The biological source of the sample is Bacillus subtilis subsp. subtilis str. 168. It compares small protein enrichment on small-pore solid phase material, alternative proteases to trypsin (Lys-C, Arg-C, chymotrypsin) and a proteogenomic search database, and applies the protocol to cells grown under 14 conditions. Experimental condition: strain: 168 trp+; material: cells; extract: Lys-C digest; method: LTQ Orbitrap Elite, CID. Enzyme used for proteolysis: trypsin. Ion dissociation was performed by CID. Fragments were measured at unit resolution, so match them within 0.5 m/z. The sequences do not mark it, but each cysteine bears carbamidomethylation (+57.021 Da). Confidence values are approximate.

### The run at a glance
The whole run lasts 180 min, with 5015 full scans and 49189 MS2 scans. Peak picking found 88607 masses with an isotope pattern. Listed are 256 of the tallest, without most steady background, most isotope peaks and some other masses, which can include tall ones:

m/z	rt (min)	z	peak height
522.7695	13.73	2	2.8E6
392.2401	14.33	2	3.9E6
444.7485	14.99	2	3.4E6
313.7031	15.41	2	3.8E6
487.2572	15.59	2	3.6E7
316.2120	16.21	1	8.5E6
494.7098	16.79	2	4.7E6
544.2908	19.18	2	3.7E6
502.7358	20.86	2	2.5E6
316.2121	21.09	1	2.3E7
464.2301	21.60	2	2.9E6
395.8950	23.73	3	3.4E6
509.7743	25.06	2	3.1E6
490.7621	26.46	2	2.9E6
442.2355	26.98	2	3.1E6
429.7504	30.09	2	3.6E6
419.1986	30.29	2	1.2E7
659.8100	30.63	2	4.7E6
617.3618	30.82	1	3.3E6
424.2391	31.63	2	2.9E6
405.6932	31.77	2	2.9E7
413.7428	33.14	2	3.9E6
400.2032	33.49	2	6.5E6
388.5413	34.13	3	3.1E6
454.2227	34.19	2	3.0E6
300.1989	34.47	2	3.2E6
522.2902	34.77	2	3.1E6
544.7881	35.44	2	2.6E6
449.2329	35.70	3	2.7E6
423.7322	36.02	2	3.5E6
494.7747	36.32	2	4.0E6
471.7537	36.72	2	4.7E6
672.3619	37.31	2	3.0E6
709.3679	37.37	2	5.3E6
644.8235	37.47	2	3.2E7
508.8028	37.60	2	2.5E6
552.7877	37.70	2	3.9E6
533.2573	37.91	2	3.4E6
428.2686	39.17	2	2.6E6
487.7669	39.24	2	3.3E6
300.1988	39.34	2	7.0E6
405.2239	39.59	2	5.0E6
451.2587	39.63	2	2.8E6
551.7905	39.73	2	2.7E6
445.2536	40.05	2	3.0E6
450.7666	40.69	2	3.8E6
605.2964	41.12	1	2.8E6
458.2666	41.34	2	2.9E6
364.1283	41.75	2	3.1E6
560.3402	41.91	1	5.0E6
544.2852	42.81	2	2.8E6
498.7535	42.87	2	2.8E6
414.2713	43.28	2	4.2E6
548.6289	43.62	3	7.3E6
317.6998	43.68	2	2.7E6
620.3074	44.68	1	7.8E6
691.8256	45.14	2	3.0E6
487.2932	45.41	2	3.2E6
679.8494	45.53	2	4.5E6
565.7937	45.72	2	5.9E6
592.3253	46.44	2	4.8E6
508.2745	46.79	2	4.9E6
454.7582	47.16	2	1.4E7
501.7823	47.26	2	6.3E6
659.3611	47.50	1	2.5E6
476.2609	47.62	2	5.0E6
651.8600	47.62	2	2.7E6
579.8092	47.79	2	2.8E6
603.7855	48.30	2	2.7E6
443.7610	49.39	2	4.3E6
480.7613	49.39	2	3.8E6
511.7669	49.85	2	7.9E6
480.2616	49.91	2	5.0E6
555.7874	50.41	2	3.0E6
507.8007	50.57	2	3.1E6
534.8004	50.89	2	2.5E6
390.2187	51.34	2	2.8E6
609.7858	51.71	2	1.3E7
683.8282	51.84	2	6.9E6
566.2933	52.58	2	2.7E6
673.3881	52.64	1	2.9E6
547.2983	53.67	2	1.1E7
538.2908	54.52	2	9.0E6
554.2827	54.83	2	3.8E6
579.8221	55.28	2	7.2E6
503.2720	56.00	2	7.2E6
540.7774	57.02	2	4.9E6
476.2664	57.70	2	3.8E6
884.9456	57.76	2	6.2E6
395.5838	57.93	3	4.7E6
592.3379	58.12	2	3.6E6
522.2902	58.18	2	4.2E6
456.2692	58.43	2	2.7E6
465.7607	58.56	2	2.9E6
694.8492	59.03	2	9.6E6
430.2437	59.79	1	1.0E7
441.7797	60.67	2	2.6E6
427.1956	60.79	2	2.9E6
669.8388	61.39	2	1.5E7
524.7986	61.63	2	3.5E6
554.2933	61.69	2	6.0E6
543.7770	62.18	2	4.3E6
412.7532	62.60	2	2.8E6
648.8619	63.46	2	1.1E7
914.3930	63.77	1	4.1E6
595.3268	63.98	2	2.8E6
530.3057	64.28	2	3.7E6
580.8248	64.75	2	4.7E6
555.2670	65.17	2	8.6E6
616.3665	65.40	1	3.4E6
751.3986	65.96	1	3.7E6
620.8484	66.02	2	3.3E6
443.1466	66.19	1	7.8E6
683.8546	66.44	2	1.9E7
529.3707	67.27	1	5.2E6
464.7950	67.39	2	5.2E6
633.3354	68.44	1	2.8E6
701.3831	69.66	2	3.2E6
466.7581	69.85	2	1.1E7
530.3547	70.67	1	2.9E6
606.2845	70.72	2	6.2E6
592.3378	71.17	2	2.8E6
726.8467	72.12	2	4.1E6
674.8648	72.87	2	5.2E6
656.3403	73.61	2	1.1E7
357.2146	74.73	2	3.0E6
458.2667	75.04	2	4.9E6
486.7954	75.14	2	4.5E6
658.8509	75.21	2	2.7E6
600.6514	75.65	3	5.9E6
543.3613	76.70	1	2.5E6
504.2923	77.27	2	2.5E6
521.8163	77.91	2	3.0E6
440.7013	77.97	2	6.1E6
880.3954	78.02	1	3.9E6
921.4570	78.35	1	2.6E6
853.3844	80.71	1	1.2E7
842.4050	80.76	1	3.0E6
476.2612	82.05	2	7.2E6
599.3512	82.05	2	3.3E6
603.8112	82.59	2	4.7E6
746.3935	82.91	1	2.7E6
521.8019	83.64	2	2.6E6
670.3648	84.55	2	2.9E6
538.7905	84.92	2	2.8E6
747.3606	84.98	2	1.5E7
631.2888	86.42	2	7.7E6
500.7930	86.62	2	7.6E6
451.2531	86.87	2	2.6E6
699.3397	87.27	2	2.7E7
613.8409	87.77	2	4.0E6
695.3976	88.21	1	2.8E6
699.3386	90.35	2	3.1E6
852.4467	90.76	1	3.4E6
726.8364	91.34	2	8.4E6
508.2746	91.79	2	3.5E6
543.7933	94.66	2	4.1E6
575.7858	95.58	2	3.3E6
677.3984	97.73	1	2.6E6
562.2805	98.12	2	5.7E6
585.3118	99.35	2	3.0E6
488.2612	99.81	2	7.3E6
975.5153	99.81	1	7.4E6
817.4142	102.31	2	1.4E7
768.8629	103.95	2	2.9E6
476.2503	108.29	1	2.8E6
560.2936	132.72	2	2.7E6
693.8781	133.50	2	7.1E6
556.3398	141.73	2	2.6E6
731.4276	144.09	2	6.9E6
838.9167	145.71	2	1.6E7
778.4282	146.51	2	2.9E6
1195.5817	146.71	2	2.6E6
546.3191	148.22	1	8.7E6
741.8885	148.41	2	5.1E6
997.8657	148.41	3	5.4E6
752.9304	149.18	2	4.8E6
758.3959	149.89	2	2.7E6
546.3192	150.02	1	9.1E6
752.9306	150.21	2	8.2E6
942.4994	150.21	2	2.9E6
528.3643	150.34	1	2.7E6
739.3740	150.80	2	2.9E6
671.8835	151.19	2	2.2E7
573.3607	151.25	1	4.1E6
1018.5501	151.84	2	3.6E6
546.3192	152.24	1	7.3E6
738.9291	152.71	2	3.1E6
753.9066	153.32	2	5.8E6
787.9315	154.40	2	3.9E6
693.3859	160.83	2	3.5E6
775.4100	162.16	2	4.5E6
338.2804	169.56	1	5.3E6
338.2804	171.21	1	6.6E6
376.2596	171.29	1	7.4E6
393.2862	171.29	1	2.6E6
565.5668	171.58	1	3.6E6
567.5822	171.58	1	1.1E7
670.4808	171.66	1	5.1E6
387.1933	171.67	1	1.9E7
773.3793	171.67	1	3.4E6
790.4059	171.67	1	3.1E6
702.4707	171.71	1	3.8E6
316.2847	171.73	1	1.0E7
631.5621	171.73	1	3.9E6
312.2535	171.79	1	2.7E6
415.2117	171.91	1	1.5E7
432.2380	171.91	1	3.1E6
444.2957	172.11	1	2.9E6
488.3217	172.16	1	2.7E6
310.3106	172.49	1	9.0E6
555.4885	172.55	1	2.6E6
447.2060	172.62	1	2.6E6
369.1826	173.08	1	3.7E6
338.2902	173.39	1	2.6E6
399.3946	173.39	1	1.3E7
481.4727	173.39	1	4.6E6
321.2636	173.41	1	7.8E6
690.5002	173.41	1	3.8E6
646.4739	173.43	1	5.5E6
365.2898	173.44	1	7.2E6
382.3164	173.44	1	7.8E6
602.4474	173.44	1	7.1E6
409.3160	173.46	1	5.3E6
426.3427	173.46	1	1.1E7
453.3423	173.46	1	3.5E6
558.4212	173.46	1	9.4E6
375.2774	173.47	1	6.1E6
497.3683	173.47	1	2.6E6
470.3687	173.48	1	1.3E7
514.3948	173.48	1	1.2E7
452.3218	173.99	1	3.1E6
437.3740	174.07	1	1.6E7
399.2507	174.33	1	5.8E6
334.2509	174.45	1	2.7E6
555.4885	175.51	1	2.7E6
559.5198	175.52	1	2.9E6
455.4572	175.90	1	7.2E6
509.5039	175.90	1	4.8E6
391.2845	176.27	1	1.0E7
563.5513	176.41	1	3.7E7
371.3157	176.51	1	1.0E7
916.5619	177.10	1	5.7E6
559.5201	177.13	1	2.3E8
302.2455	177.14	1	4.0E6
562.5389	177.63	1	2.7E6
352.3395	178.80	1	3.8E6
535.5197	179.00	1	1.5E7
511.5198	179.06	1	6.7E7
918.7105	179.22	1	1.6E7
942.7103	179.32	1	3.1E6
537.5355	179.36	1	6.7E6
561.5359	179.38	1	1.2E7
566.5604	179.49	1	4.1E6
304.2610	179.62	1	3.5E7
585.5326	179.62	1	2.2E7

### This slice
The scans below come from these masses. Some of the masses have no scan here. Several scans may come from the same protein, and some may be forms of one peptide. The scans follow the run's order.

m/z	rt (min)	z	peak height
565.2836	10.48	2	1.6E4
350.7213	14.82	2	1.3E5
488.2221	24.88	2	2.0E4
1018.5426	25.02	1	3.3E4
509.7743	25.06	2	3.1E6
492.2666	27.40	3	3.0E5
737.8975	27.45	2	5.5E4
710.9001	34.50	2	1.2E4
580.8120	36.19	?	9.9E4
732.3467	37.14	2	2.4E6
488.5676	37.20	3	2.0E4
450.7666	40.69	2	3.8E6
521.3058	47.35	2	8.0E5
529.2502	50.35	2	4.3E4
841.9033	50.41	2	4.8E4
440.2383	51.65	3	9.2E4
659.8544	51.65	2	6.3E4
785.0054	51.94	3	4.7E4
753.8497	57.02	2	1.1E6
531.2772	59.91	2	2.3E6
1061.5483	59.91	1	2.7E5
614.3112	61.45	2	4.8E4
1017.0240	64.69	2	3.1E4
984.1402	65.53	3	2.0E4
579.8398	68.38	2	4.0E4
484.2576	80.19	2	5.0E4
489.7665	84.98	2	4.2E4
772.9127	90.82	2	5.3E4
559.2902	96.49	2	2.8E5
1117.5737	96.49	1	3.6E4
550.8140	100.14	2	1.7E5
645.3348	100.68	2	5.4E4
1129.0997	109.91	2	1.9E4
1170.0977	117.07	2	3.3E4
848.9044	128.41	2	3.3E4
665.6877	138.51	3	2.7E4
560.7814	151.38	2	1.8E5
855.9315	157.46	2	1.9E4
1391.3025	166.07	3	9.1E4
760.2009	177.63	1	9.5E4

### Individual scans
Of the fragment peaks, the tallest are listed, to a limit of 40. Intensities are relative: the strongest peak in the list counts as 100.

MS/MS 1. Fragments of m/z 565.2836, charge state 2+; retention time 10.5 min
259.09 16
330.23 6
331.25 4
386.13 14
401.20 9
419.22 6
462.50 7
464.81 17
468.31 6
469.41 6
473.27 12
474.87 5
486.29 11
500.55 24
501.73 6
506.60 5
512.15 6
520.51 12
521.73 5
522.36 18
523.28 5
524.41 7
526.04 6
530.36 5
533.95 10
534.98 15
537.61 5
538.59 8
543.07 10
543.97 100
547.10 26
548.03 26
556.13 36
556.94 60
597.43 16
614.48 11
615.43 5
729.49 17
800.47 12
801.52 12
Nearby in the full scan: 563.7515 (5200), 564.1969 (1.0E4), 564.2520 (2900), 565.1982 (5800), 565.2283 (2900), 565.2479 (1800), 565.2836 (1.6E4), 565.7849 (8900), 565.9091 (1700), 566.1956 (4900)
Candidates:
- (carb)-SAGAADQPNKK	0.85
- something unlisted	0.15
Ion assignments: 259.09 b3 | 330.23 b4 | 401.20 b5 | 464.81 y9++ | 468.31 y4-H2O | 486.29 y4 | 500.55 y10++ | 556.13 p-H2O++ | 614.48 y5 | 615.43 y5 isotope | 729.49 y6 | 800.47 y7

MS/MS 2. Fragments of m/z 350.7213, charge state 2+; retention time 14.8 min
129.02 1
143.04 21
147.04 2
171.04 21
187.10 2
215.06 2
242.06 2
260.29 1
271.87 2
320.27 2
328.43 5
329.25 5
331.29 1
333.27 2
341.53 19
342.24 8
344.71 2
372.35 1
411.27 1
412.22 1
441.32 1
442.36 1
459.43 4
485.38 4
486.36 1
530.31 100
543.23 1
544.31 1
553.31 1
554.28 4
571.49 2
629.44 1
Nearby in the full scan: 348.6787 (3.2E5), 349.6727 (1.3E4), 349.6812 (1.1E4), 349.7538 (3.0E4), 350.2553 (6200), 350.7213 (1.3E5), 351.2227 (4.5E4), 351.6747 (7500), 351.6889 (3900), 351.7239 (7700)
Candidates:
- AVAQALK	0.99
Ion assignments: 143.04 a2 | 147.04 y1 | 171.04 b2 | 341.53 p-H2O++ | 459.43 y4 | 530.31 y5 | 554.28 b6

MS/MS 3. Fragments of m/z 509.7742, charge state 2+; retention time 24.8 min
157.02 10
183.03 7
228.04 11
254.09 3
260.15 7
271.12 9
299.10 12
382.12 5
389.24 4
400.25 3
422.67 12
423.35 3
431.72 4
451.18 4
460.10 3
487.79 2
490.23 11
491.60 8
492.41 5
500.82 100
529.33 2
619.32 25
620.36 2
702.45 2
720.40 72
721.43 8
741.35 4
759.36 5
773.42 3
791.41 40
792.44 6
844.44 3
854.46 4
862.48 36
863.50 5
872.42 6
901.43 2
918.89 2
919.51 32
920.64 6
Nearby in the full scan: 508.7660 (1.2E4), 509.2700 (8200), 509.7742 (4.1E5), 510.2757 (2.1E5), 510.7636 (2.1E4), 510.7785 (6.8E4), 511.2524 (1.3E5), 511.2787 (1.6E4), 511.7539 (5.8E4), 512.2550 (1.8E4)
Candidates:
- VGAATETELK	0.99
Ion assignments: 157.02 b2 | 228.04 b3 | 260.15 y2 | 271.12 a4 | 299.10 b4 | 382.12 b5-H2O | 389.24 y3 | 400.25 b5 | 422.67 y8-H2O++ | 431.72 y8++ | 451.18 y9-H2O++ | 490.23 y4 | 500.82 p-H2O++ | 529.33 b6 | 619.32 y5 | 620.36 y5 isotope | 702.45 y6-H2O | 720.40 y6 | 721.43 y6 isotope | 741.35 b8-H2O | 759.36 b8 | 773.42 y7-H2O | 791.41 y7 | 792.44 y7 isotope | 854.46 b9-H2O | 862.48 y8 | 863.50 y8 isotope | 872.42 b9 | 901.43 y9-H2O | 919.51 y9 | 920.64 y9 isotope

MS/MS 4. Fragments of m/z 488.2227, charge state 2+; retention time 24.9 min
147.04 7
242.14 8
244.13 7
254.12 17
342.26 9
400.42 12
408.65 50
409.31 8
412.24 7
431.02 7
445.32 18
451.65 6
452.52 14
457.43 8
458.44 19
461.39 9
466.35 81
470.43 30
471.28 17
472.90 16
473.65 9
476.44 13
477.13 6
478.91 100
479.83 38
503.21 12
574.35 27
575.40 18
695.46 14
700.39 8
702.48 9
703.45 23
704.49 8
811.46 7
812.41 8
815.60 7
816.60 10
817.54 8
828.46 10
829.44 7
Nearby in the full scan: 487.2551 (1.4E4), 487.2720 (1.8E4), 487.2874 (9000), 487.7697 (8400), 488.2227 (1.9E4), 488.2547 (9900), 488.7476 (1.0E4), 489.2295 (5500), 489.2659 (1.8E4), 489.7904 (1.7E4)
Candidates:
- (carb)-DDQANIEK	0.80
- something unlisted	0.20
Ion assignments: 147.04 y1 | 400.42 y7-H2O++ | 409.31 y7++ | 478.91 p-H2O++ | 503.21 y4 | 574.35 y5 | 700.39 b6 | 702.48 y6 | 811.46 b7-H2O | 812.41 b7-NH3

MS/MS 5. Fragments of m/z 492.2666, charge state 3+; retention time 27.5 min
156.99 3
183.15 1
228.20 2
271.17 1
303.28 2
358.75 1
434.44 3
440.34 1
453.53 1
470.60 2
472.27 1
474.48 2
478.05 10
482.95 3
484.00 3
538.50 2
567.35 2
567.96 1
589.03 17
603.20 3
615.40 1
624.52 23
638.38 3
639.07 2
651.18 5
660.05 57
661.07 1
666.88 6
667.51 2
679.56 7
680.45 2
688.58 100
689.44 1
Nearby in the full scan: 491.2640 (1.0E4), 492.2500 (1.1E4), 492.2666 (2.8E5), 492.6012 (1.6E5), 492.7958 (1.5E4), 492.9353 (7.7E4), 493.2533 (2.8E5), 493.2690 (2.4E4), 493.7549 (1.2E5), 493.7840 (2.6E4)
Candidates:
- VGAATETELK(carb)ERK	0.85
- something unlisted	0.15
Ion assignments: 156.99 b2 | 538.50 y8++ | 589.03 y9++ | 603.20 y4 | 624.52 y10++ | 660.05 y11++ | 688.58 y12++

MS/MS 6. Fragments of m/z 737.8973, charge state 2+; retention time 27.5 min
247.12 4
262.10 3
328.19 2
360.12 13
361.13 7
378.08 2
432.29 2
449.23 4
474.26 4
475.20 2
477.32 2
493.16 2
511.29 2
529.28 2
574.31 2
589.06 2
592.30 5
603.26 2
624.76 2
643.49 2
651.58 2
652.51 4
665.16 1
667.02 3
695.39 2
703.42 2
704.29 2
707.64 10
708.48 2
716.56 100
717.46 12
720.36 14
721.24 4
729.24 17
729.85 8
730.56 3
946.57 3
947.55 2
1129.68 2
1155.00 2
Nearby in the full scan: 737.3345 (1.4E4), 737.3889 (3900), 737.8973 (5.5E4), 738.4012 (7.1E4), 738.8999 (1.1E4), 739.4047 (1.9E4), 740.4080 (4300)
Against scan 3, the neutral mass is about 456.25 Da heavier. Shared peaks include that scan's b6. Shifted by that mass: that scan's y2 to 716.56 (y5 here), y4 to 946.57 (y7 here).
Candidates:
- VGAATETELKERK(carb)	0.55
- VGAATETELK(carb)ERK	0.25
- something unlisted	0.20
Positional isomers that this scan does not fully resolve.
Ion assignments, assuming the first: 529.28 b6 | 716.56 y5 | 717.46 y5 isotope | 729.24 p-H2O++ | 946.57 y7 | 947.55 y7 isotope

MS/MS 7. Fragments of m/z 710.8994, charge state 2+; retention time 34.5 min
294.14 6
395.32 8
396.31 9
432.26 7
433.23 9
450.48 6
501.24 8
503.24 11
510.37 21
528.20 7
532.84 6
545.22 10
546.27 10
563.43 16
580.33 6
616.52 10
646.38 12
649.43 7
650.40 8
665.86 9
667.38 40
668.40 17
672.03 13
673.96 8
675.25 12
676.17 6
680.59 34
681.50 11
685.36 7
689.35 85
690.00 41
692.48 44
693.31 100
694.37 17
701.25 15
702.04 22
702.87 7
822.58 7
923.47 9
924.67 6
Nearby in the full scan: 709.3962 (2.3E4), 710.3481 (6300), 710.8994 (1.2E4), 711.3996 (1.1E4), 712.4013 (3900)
Candidates:
- EAIIATHNPGK(carb)VK	0.15
- EAIIATHNPGKVK(carb)	0.10
- something unlisted	0.75
Positional isomers that this scan does not fully resolve.
Ion assignments, assuming the first: 646.38 y12++ | 685.36 y6 | 702.04 p-H2O++ | 923.47 y8 | 924.67 y8 isotope

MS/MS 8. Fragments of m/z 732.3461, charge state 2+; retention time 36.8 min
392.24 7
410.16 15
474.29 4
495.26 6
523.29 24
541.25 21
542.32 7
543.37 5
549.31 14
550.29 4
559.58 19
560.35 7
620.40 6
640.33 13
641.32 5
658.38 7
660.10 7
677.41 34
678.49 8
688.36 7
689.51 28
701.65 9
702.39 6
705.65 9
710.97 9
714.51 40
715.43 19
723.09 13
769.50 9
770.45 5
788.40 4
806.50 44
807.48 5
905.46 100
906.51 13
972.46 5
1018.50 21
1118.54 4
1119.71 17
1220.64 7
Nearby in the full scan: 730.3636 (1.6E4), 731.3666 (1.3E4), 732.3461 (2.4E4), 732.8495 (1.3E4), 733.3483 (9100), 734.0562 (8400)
Candidates:
- ENTTIVEGAGETDK	0.99
Ion assignments: 474.29 y4-H2O | 541.25 b5-H2O | 549.31 y5 | 550.29 y5 isotope | 620.40 y6 | 640.33 b6-H2O | 658.38 b6 | 677.41 y7 | 678.49 y7 isotope | 769.50 b7-H2O | 788.40 y8-H2O | 806.50 y8 | 807.48 y8 isotope | 905.46 y9 | 906.51 y9 isotope | 972.46 b10 | 1018.50 y10 | 1119.71 y11 | 1220.64 y12

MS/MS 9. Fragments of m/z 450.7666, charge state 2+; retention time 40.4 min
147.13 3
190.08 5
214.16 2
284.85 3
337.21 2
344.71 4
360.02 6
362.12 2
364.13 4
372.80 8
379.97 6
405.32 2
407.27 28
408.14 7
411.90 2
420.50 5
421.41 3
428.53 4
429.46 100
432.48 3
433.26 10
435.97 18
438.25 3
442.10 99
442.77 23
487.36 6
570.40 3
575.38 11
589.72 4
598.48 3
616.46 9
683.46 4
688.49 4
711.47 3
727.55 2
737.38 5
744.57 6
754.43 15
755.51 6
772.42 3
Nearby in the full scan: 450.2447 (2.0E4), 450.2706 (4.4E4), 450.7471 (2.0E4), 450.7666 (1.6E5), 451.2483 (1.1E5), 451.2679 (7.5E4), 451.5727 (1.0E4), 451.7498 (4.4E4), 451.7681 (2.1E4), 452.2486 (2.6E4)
Candidates:
- (carb)-LQERLAK	0.90
Ion assignments: 147.13 y1 | 372.80 y6++ | 442.10 p-H2O++ | 487.36 y4 | 570.40 b4 | 598.48 y5-H2O | 616.46 y5 | 683.46 b5 | 727.55 y6-NH3 | 737.38 b6-NH3 | 744.57 y6 | 754.43 b6 | 755.51 b6 isotope

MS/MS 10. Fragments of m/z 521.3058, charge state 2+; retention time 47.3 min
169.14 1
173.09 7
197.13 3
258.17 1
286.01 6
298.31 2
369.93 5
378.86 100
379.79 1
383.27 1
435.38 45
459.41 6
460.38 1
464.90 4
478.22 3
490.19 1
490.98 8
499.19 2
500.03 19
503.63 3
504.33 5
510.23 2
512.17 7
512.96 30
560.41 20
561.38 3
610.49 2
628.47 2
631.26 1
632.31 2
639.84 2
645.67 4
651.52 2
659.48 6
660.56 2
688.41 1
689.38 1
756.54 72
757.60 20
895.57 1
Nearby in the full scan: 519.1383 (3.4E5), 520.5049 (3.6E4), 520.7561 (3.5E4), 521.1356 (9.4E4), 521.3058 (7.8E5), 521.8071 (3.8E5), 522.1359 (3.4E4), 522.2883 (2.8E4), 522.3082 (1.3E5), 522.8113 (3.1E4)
Candidates:
- (carb)-EIPVTGVRK	0.85
- something unlisted	0.15
Ion assignments: 173.09 b1 | 258.17 a2 | 369.93 y7-H2O++ | 378.86 y7++ | 383.27 b3 | 435.38 y8++ | 459.41 y4 | 460.38 y4 isotope | 560.41 y5 | 561.38 y5 isotope | 659.48 y6 | 660.56 y6 isotope | 756.54 y7 | 757.60 y7 isotope | 895.57 b8

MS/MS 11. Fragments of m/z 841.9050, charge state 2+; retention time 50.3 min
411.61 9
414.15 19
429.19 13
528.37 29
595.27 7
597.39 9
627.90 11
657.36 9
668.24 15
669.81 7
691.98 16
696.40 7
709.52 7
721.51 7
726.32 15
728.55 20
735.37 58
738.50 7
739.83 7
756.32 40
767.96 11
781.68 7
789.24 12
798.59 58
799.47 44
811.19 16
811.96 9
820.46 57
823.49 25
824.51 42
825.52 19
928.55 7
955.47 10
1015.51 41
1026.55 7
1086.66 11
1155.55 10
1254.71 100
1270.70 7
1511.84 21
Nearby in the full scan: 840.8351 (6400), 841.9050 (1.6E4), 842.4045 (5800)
Candidates:
- (carb)-QEQPAASEAAENPVAK	0.90
Ion assignments: 414.15 y4 | 429.19 b3 | 528.37 y5 | 597.39 b5 | 627.90 y13++ | 657.36 y6 | 668.24 b6 | 691.98 y14++ | 728.55 y7 | 738.50 b7-NH3 | 756.32 y15++ | 799.47 y8 | 928.55 y9 | 955.47 b9 | 1015.51 y10 | 1026.55 b10 | 1086.66 y11 | 1155.55 b11 | 1254.71 y13 | 1511.84 y15

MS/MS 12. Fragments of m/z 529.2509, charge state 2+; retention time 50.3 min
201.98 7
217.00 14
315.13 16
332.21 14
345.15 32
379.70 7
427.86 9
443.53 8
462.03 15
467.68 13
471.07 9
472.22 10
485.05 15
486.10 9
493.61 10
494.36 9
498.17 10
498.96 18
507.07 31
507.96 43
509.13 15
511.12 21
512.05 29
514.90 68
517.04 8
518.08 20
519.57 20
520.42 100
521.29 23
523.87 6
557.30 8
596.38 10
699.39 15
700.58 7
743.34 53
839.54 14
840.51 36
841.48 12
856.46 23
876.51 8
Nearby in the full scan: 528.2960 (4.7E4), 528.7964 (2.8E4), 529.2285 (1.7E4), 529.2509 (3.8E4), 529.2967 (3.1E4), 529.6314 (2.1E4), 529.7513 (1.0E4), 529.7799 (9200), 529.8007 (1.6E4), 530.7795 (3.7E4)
Candidates:
- NSIFNGDKY	0.80
- something unlisted	0.20
Ion assignments: 201.98 b2 | 315.13 b3 | 472.22 y8++ | 520.42 p-H2O++ | 596.38 y5 | 743.34 y6 | 856.46 y7 | 876.51 b8

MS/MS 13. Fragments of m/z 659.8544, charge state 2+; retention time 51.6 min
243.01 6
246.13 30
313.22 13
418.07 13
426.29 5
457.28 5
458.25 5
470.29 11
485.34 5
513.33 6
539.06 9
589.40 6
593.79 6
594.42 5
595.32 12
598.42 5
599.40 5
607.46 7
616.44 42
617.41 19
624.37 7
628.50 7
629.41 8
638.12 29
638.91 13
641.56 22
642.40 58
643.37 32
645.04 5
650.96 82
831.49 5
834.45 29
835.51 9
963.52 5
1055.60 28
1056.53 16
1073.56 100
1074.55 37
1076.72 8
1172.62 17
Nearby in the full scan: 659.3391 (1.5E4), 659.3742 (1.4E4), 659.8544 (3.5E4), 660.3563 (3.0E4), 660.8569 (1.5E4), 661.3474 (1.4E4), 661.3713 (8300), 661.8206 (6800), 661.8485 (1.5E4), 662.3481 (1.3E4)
Candidates:
- EILEPRGYDVK	0.99
Ion assignments: 243.01 b2 | 246.13 y2 | 418.07 y7++ | 457.28 a4 | 485.34 b4 | 539.06 y9++ | 595.32 y10++ | 650.96 p-H2O++ | 834.45 y7 | 835.51 y7 isotope | 963.52 y8 | 1055.60 b9-H2O | 1073.56 b9 | 1074.55 b9 isotope | 1076.72 y9 | 1172.62 b10

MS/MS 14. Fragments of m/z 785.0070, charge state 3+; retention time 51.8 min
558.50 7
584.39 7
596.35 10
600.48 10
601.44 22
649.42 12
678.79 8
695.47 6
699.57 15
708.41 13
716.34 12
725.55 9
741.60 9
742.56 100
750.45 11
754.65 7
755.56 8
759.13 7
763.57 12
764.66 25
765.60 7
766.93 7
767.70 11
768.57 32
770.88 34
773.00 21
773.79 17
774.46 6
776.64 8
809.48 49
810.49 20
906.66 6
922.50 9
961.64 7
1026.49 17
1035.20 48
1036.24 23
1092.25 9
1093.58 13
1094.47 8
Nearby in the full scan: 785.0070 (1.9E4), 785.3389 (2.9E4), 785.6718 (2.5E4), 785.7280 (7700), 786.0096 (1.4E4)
Candidates:
- K(carb)IEEQHECYGNICNDCIK	0.20
- (carb)-KIEEQHECYGNICNDCIK	0.15
- something unlisted	0.65
Positional isomers that this scan does not fully resolve.
Ion assignments, assuming the first: 649.42 y5 | 716.34 b11++ | 773.00 b12++ | 809.48 y6 | 810.49 y6 isotope | 922.50 y7 | 961.64 y15-H2O++ | 1035.20 y16++ | 1093.58 y9 | 1094.47 y9 isotope

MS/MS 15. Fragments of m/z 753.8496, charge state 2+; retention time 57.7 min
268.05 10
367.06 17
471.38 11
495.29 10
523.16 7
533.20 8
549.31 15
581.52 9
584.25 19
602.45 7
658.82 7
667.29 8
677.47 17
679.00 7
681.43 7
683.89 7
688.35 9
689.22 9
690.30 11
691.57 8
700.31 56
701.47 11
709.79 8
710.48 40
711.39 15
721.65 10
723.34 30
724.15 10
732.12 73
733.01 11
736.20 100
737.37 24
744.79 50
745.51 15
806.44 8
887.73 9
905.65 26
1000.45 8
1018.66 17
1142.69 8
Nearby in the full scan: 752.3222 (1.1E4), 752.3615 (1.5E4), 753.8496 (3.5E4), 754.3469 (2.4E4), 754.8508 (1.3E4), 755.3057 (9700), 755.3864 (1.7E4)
Candidates: not identified

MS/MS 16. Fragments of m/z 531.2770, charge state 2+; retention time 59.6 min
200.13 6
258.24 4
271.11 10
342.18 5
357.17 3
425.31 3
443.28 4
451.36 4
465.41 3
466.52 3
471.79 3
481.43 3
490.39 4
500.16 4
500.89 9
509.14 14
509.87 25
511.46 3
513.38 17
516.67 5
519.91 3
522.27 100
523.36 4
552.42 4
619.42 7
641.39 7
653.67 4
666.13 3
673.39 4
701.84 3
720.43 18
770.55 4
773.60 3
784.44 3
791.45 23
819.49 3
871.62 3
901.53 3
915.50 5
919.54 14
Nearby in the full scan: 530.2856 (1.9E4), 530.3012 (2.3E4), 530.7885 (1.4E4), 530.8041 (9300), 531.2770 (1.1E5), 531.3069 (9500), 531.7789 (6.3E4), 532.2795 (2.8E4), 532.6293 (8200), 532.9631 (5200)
Against scan 3, the neutral mass is about 43.01 Da heavier. Recurring here: scan 3's y4, y5, y6, y7 and y9. Moved by the same mass: that scan's b2 to 200.13, b3 to 271.11, b4 to 342.18, b5 to 443.28, b9 to 915.50.
Candidates:
- (carb)-VGAATETELK	0.85
- something unlisted	0.15
Ion assignments: 200.13 b2 | 271.11 b3 | 342.18 b4 | 425.31 b5-H2O | 443.28 b5 | 490.39 y4 | 522.27 p-H2O++ | 619.42 y5 | 673.39 b7 | 720.43 y6 | 784.44 b8-H2O | 791.45 y7 | 901.53 y9-H2O | 915.50 b9 | 919.54 y9

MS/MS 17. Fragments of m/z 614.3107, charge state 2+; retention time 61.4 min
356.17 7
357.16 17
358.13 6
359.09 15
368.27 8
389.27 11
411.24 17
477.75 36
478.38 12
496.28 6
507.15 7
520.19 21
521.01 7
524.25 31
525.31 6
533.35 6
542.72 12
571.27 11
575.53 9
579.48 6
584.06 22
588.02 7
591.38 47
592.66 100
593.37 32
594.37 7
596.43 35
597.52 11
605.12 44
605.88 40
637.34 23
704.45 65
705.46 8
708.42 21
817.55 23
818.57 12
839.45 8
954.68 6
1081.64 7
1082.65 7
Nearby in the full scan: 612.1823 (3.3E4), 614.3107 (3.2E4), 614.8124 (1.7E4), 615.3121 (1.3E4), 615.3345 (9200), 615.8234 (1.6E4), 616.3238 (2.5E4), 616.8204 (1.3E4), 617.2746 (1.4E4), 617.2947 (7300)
Candidates:
- (carb)-TEHLLAMNQK	0.85
- something unlisted	0.15
Ion assignments: 389.27 y3 | 411.24 b3 | 496.28 a4 | 520.19 y4 | 521.01 y4 isotope | 524.25 b4 | 525.31 b4 isotope | 533.35 y9-H2O++ | 591.38 y5 | 605.12 p-H2O++ | 637.34 b5 | 704.45 y6 | 705.46 y6 isotope | 708.42 b6 | 817.55 y7 | 818.57 y7 isotope | 839.45 b7 | 954.68 y8 | 1081.64 b9

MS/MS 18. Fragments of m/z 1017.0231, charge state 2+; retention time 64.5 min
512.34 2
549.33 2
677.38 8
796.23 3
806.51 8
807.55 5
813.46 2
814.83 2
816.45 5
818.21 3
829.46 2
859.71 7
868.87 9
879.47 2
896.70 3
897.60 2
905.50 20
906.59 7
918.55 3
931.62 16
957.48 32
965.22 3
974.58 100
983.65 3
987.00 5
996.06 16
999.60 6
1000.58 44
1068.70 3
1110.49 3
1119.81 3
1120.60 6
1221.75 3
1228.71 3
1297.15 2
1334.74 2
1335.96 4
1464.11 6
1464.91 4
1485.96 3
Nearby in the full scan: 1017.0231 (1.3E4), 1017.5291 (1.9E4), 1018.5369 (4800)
Candidates: unidentified

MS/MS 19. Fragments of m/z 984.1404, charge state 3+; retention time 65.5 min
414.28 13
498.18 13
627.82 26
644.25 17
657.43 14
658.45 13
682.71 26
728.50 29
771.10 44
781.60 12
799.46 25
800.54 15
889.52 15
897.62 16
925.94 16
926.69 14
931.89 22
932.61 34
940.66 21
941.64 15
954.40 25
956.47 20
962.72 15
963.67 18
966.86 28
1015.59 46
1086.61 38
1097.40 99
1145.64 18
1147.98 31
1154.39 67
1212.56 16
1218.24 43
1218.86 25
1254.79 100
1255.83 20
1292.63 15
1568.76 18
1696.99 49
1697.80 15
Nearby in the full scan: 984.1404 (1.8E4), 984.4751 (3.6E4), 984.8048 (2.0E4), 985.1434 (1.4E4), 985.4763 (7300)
Candidates:
- (carb)-IETEGANPAEQKQEQPAASEAAENPVAK	0.35
- something unlisted	0.65
Ion assignments: 414.28 y4 | 627.82 y13++ | 644.25 b6 | 657.43 y6 | 728.50 y7 | 799.46 y8 | 800.54 y8 isotope | 897.62 b16++ | 1015.59 y10 | 1086.61 y11 | 1097.40 y21++ | 1147.98 b22++ | 1154.39 y22++ | 1218.24 y24++ | 1254.79 y13 | 1255.83 y13 isotope | 1568.76 b14 | 1696.99 b15 | 1697.80 b15 isotope

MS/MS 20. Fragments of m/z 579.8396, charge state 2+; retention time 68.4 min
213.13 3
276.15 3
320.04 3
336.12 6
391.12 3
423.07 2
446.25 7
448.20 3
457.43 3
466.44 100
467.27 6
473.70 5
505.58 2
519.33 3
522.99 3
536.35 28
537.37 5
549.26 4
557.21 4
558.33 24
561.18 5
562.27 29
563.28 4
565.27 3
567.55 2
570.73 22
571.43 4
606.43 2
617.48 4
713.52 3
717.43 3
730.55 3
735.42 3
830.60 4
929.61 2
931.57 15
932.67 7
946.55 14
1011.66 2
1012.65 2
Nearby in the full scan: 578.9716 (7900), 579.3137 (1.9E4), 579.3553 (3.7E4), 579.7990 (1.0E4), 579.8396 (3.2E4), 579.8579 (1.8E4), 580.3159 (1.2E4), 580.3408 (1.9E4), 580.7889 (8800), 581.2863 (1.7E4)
Candidates:
- VLSELK(carb)GIEK	0.40
- something unlisted	0.60
Ion assignments: 213.13 b2 | 276.15 y2 | 446.25 y4 | 570.73 p-H2O++ | 617.48 y5 | 730.55 y6 | 929.61 y8-NH3 | 946.55 y8

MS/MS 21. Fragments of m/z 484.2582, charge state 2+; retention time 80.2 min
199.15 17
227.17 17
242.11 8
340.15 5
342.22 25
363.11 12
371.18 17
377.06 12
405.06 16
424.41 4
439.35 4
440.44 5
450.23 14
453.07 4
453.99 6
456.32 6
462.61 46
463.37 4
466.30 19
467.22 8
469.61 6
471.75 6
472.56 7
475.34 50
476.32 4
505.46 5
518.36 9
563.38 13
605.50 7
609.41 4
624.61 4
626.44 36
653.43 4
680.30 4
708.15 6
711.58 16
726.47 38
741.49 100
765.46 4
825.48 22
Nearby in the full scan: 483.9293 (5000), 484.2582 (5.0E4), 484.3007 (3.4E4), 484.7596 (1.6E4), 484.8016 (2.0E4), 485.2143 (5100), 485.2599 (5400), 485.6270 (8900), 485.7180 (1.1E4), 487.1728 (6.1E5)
Candidates:
- (carb)-VVYLSSEK	0.85
- something unlisted	0.15
Ion assignments: 242.11 b2 | 363.11 y3 | 377.06 a3 | 405.06 b3 | 450.23 y4 | 475.34 p-H2O++ | 518.36 b4 | 563.38 y5 | 605.50 b5 | 726.47 y6 | 825.48 y7

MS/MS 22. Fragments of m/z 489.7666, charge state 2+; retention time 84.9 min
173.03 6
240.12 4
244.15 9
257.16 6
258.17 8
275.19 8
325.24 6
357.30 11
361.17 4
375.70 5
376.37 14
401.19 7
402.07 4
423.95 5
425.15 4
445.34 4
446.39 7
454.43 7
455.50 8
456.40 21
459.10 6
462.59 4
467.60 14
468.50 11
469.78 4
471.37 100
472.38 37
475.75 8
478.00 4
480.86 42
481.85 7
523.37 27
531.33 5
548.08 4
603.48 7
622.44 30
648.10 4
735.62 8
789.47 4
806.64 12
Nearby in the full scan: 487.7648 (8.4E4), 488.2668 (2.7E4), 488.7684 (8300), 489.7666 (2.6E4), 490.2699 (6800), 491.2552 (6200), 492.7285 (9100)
Candidates:
- (carb)-EALVFTQK	0.90
Ion assignments: 173.03 b1 | 244.15 b2 | 258.17 y2-NH3 | 275.19 y2 | 357.30 b3 | 376.37 y3 | 456.40 b4 | 480.86 p-H2O++ | 523.37 y4 | 603.48 b5 | 622.44 y5 | 735.62 y6 | 806.64 y7

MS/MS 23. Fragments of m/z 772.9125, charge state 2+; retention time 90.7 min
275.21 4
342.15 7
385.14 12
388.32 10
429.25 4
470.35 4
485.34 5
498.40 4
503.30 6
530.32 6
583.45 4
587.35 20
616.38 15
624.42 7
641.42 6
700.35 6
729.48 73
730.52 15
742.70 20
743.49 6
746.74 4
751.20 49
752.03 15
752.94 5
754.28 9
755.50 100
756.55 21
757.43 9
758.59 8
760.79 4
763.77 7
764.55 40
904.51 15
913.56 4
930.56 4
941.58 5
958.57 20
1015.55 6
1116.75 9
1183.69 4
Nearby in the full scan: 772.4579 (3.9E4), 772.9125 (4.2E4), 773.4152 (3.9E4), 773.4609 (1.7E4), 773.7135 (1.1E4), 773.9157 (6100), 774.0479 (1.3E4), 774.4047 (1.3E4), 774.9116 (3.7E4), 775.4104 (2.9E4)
Candidates:
- (carb)-RNDLVFGIGPAGTGK	0.80
- something unlisted	0.20
Ion assignments: 429.25 b3 | 530.32 y6 | 587.35 y7 | 616.38 y13++ | 624.42 b5-NH3 | 641.42 b5 | 700.35 y8 | 757.43 y9 | 904.51 y10 | 930.56 a8 | 941.58 b8-NH3 | 958.57 b8 | 1015.55 b9 | 1116.75 y12 | 1183.69 b11

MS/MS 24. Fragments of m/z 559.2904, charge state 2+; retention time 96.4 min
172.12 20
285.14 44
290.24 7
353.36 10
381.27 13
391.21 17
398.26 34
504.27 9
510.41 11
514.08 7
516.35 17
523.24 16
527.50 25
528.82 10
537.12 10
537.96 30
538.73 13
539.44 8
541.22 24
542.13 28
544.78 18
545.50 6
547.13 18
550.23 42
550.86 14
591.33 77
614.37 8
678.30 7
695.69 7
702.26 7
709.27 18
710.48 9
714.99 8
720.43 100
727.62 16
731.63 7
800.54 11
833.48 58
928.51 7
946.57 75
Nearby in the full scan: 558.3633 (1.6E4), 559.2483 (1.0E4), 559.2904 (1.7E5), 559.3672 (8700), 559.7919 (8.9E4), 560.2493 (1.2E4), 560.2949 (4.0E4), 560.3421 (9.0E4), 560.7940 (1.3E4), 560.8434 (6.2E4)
Candidates:
- (carb)-QILESIDEK	0.90
Ion assignments: 172.12 b1 | 285.14 b2 | 381.27 b3-NH3 | 391.21 y3 | 398.26 b3 | 504.27 y4 | 550.23 p-H2O++ | 591.33 y5 | 614.37 b5 | 702.26 y6-H2O | 720.43 y6 | 833.48 y7 | 928.51 y8-H2O | 946.57 y8

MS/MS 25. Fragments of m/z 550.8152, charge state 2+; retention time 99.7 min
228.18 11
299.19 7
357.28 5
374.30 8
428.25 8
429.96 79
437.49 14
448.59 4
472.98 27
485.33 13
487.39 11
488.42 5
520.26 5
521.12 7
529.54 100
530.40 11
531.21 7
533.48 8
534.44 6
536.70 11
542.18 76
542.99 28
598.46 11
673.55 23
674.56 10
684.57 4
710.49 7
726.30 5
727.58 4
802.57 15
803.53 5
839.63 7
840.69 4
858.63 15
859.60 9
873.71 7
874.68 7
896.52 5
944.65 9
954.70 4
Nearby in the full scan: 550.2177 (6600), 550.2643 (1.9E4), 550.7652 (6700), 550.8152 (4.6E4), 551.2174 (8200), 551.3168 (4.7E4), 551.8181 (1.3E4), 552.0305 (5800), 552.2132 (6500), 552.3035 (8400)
Candidates:
- (carb)-LAAEWLRAK	0.85
- something unlisted	0.15
Ion assignments: 228.18 b2 | 299.19 b3 | 357.28 y3-NH3 | 374.30 y3 | 428.25 b4 | 437.49 y7++ | 472.98 y8++ | 487.39 y4 | 542.18 p-H2O++ | 673.55 y5 | 674.56 y5 isotope | 727.58 b6 | 802.57 y6 | 803.53 y6 isotope | 873.71 y7 | 944.65 y8 | 954.70 b8

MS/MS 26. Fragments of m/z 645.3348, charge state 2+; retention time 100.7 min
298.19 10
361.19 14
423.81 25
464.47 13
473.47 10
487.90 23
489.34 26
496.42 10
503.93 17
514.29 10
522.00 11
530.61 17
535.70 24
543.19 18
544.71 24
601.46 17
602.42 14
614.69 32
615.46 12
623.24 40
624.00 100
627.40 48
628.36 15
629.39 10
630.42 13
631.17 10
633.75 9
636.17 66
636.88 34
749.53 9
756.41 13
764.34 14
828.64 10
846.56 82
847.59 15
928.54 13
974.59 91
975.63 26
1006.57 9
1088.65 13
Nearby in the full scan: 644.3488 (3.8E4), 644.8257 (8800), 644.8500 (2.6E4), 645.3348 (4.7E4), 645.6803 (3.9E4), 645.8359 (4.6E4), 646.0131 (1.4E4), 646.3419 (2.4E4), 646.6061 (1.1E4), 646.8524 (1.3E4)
Candidates: unidentified

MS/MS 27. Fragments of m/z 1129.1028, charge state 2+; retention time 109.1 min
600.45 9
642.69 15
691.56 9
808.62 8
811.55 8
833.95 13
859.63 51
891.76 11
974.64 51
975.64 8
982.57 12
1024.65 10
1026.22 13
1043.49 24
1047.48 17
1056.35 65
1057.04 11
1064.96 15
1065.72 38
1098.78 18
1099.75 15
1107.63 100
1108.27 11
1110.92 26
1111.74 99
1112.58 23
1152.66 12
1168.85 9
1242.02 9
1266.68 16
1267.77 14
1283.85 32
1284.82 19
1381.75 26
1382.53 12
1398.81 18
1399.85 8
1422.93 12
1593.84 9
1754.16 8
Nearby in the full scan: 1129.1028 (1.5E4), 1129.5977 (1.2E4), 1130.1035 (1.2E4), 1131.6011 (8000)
Candidates: no reliable match

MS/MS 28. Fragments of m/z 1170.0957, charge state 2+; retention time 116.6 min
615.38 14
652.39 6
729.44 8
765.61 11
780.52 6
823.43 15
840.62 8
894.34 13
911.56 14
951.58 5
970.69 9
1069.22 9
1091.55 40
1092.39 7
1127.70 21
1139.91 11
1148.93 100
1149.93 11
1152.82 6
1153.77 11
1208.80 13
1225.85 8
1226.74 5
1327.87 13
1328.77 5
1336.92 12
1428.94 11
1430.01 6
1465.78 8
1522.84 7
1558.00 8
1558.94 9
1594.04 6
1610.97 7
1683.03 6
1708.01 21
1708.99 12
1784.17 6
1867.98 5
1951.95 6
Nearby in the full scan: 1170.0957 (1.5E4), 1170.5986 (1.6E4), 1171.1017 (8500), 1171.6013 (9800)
Candidates:
- (carb)-DIQRLIETGGVQEQNPEELK	0.85
- something unlisted	0.15
Ion assignments: 615.38 y5 | 652.39 b5-NH3 | 729.44 y6 | 765.61 b6-NH3 | 840.62 y7-NH3 | 911.56 b7 | 970.69 y17++ | 1091.55 y19++ | 1208.80 b11-NH3 | 1225.85 b11 | 1226.74 b11 isotope | 1327.87 y12 | 1328.77 y12 isotope | 1336.92 b12-NH3 | 1428.94 y13 | 1430.01 y13 isotope | 1465.78 b13-NH3 | 1558.00 y14 | 1558.94 y14 isotope | 1594.04 b14-NH3 | 1610.97 b14 | 1708.01 b15-NH3 | 1708.99 b15-NH3 isotope | 1784.17 y16

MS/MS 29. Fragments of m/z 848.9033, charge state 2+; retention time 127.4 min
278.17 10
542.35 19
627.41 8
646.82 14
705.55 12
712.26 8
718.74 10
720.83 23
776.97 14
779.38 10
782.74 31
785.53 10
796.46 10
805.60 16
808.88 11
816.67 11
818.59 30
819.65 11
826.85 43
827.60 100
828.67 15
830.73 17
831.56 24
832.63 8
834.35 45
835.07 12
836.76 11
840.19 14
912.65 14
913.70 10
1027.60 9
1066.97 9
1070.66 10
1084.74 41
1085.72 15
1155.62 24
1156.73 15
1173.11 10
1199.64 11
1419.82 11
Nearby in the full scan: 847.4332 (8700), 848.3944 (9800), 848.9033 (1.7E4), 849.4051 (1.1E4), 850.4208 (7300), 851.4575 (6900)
Candidates:
- (carb)-TIFHAGDTALFSDMK	0.85
- something unlisted	0.15
Ion assignments: 278.17 y2 | 542.35 b4 | 627.41 y5 | 720.83 y13++ | 776.97 y14++ | 785.53 b7 | 840.19 p-H2O++ | 912.65 y8 | 913.70 y8 isotope | 1027.60 y9 | 1070.66 b10 | 1084.74 y10 | 1085.72 y10 isotope | 1155.62 y11 | 1156.73 y11 isotope | 1199.64 b11-H2O | 1419.82 b13

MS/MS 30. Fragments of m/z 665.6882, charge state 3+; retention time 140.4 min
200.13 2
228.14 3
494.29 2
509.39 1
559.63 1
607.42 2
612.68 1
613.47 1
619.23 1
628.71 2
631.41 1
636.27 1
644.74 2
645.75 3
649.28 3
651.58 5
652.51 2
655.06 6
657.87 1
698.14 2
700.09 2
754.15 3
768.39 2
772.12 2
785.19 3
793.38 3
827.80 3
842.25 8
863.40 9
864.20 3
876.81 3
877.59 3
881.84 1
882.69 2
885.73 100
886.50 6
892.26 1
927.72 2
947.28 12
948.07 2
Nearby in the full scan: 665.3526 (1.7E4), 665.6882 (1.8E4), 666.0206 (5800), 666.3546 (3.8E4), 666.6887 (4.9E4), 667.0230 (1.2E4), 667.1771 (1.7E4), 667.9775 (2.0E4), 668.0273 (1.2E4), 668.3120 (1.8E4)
Candidates: none found

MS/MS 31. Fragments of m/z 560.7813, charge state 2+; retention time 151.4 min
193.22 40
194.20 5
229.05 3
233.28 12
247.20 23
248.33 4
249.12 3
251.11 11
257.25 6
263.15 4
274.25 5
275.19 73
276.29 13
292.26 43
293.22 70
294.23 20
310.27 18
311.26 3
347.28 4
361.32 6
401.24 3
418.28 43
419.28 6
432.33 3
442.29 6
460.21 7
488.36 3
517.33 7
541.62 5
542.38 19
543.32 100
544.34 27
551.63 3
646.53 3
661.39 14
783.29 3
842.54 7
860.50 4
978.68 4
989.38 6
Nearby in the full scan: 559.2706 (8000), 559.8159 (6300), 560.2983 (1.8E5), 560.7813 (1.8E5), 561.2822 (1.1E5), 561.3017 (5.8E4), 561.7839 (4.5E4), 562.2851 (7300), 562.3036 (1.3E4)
Candidates:
- (carb)-VMSVGETIEL	0.35
- something unlisted	0.65
Ion assignments: 274.25 b2 | 361.32 b3 | 432.33 a4 | 442.29 b4-H2O | 460.21 b4 | 517.33 b5 | 646.53 b6 | 661.39 y6 | 842.54 b8-H2O | 860.50 b8 | 978.68 y9 | 989.38 b9

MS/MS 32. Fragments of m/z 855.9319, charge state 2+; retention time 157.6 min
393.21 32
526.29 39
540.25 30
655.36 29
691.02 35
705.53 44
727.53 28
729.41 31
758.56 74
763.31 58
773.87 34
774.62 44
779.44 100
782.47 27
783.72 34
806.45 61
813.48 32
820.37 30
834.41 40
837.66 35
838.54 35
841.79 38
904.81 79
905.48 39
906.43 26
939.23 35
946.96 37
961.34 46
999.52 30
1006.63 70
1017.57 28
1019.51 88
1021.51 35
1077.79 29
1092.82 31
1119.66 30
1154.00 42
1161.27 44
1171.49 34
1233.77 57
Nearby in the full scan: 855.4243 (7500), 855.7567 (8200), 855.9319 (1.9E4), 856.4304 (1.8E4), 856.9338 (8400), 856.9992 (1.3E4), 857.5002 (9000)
Candidates:
- (carb)-TEGFNLTFFAFFVK	0.80
- something unlisted	0.20
Ion assignments: 393.21 y3 | 540.25 y4 | 691.02 y11++ | 705.53 b6 | 758.56 y6 | 806.45 b7 | 905.48 y7 | 906.43 y7 isotope | 1006.63 y8 | 1119.66 y9 | 1171.49 b10 | 1233.77 y10

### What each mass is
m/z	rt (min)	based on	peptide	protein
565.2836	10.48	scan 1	(carb)-SAGAADQPNKK	bfmBB
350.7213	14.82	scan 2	AVAQALK	bfmBB
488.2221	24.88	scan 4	(carb)-DDQANIEK (uncertain)	ysnA, if the peptide is right
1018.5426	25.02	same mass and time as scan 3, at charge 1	VGAATETELK	groEL
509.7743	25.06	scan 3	VGAATETELK	groEL
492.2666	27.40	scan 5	VGAATETELK(carb)ERK	groEL
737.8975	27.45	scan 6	VGAATETELKERK(carb) (site uncertain)	groEL
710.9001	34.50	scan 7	EAIIATHNPGK(carb)VK (only a guess)	ysnA, if the peptide is right
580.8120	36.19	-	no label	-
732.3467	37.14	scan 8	ENTTIVEGAGETDK	groEL
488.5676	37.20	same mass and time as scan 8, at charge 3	ENTTIVEGAGETDK	groEL
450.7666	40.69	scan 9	(carb)-LQERLAK	groEL
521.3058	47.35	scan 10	(carb)-EIPVTGVRK	bfmBB
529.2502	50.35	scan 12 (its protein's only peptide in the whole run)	NSIFNGDKY (uncertain)	guaC, if the peptide is right (rests on one peptide)
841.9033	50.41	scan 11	(carb)-QEQPAASEAAENPVAK	bfmBB
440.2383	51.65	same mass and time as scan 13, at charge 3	EILEPRGYDVK	ysnA
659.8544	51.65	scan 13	EILEPRGYDVK	ysnA
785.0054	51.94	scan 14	K(carb)IEEQHECYGNICNDCIK (only a guess)	yhfH, if the peptide is right
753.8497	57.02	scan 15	no label	-
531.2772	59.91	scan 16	(carb)-VGAATETELK	groEL
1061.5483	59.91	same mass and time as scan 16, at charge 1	(carb)-VGAATETELK	groEL
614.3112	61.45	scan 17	(carb)-TEHLLAMNQK	phoH
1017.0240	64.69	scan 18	no label	-
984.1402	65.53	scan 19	(carb)-IETEGANPAEQKQEQPAASEAAENPVAK (only a guess)	bfmBB, if the peptide is right
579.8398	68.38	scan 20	VLSELK(carb)GIEK (only a guess)	ysnA, if the peptide is right
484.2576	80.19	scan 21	(carb)-VVYLSSEK	dnaA
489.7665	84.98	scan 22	(carb)-EALVFTQK	hpr
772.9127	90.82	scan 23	(carb)-RNDLVFGIGPAGTGK (uncertain)	phoH, if the peptide is right
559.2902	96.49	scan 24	(carb)-QILESIDEK	bfmBB
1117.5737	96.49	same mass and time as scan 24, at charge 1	(carb)-QILESIDEK	bfmBB
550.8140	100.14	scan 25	(carb)-LAAEWLRAK	ytkL
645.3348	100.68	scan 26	no label	-
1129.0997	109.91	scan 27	no label	-
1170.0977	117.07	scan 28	(carb)-DIQRLIETGGVQEQNPEELK	bfmBB
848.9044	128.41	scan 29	(carb)-TIFHAGDTALFSDMK	ytkL
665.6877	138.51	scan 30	no label	-
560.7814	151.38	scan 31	(carb)-VMSVGETIEL (only a guess)	ytkL, if the peptide is right
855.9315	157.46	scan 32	(carb)-TEGFNLTFFAFFVK (uncertain)	bfmBB, if the peptide is right
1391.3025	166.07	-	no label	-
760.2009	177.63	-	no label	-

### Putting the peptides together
- Scans 1, 2, 10, 11, 24 and 28: 6 peptides of Lipoamide acyltransferase component of branched-chain alpha-keto acid dehydrogenase complex (bfmBB, P37942). These scans cover residues 89-115, 148-167, 196-204, 259-265 and 412-420 of its 424 residues. Scans 19 and 32 may belong here too.
- Scans 3, 5, 6, 8, 9 and 16: 4 peptides of Chaperonin GroEL (groEL, P28598). These scans cover residues 326-339, 363-369 and 379-391 of its 544 residues.
- Scans 25 and 29: 2 peptides of UPF0173 metal-dependent hydrolase YtkL (ytkL, Q795U4). These scans cover residues 137-151 and 179-187 of its 227 residues. Scan 31 may belong here too.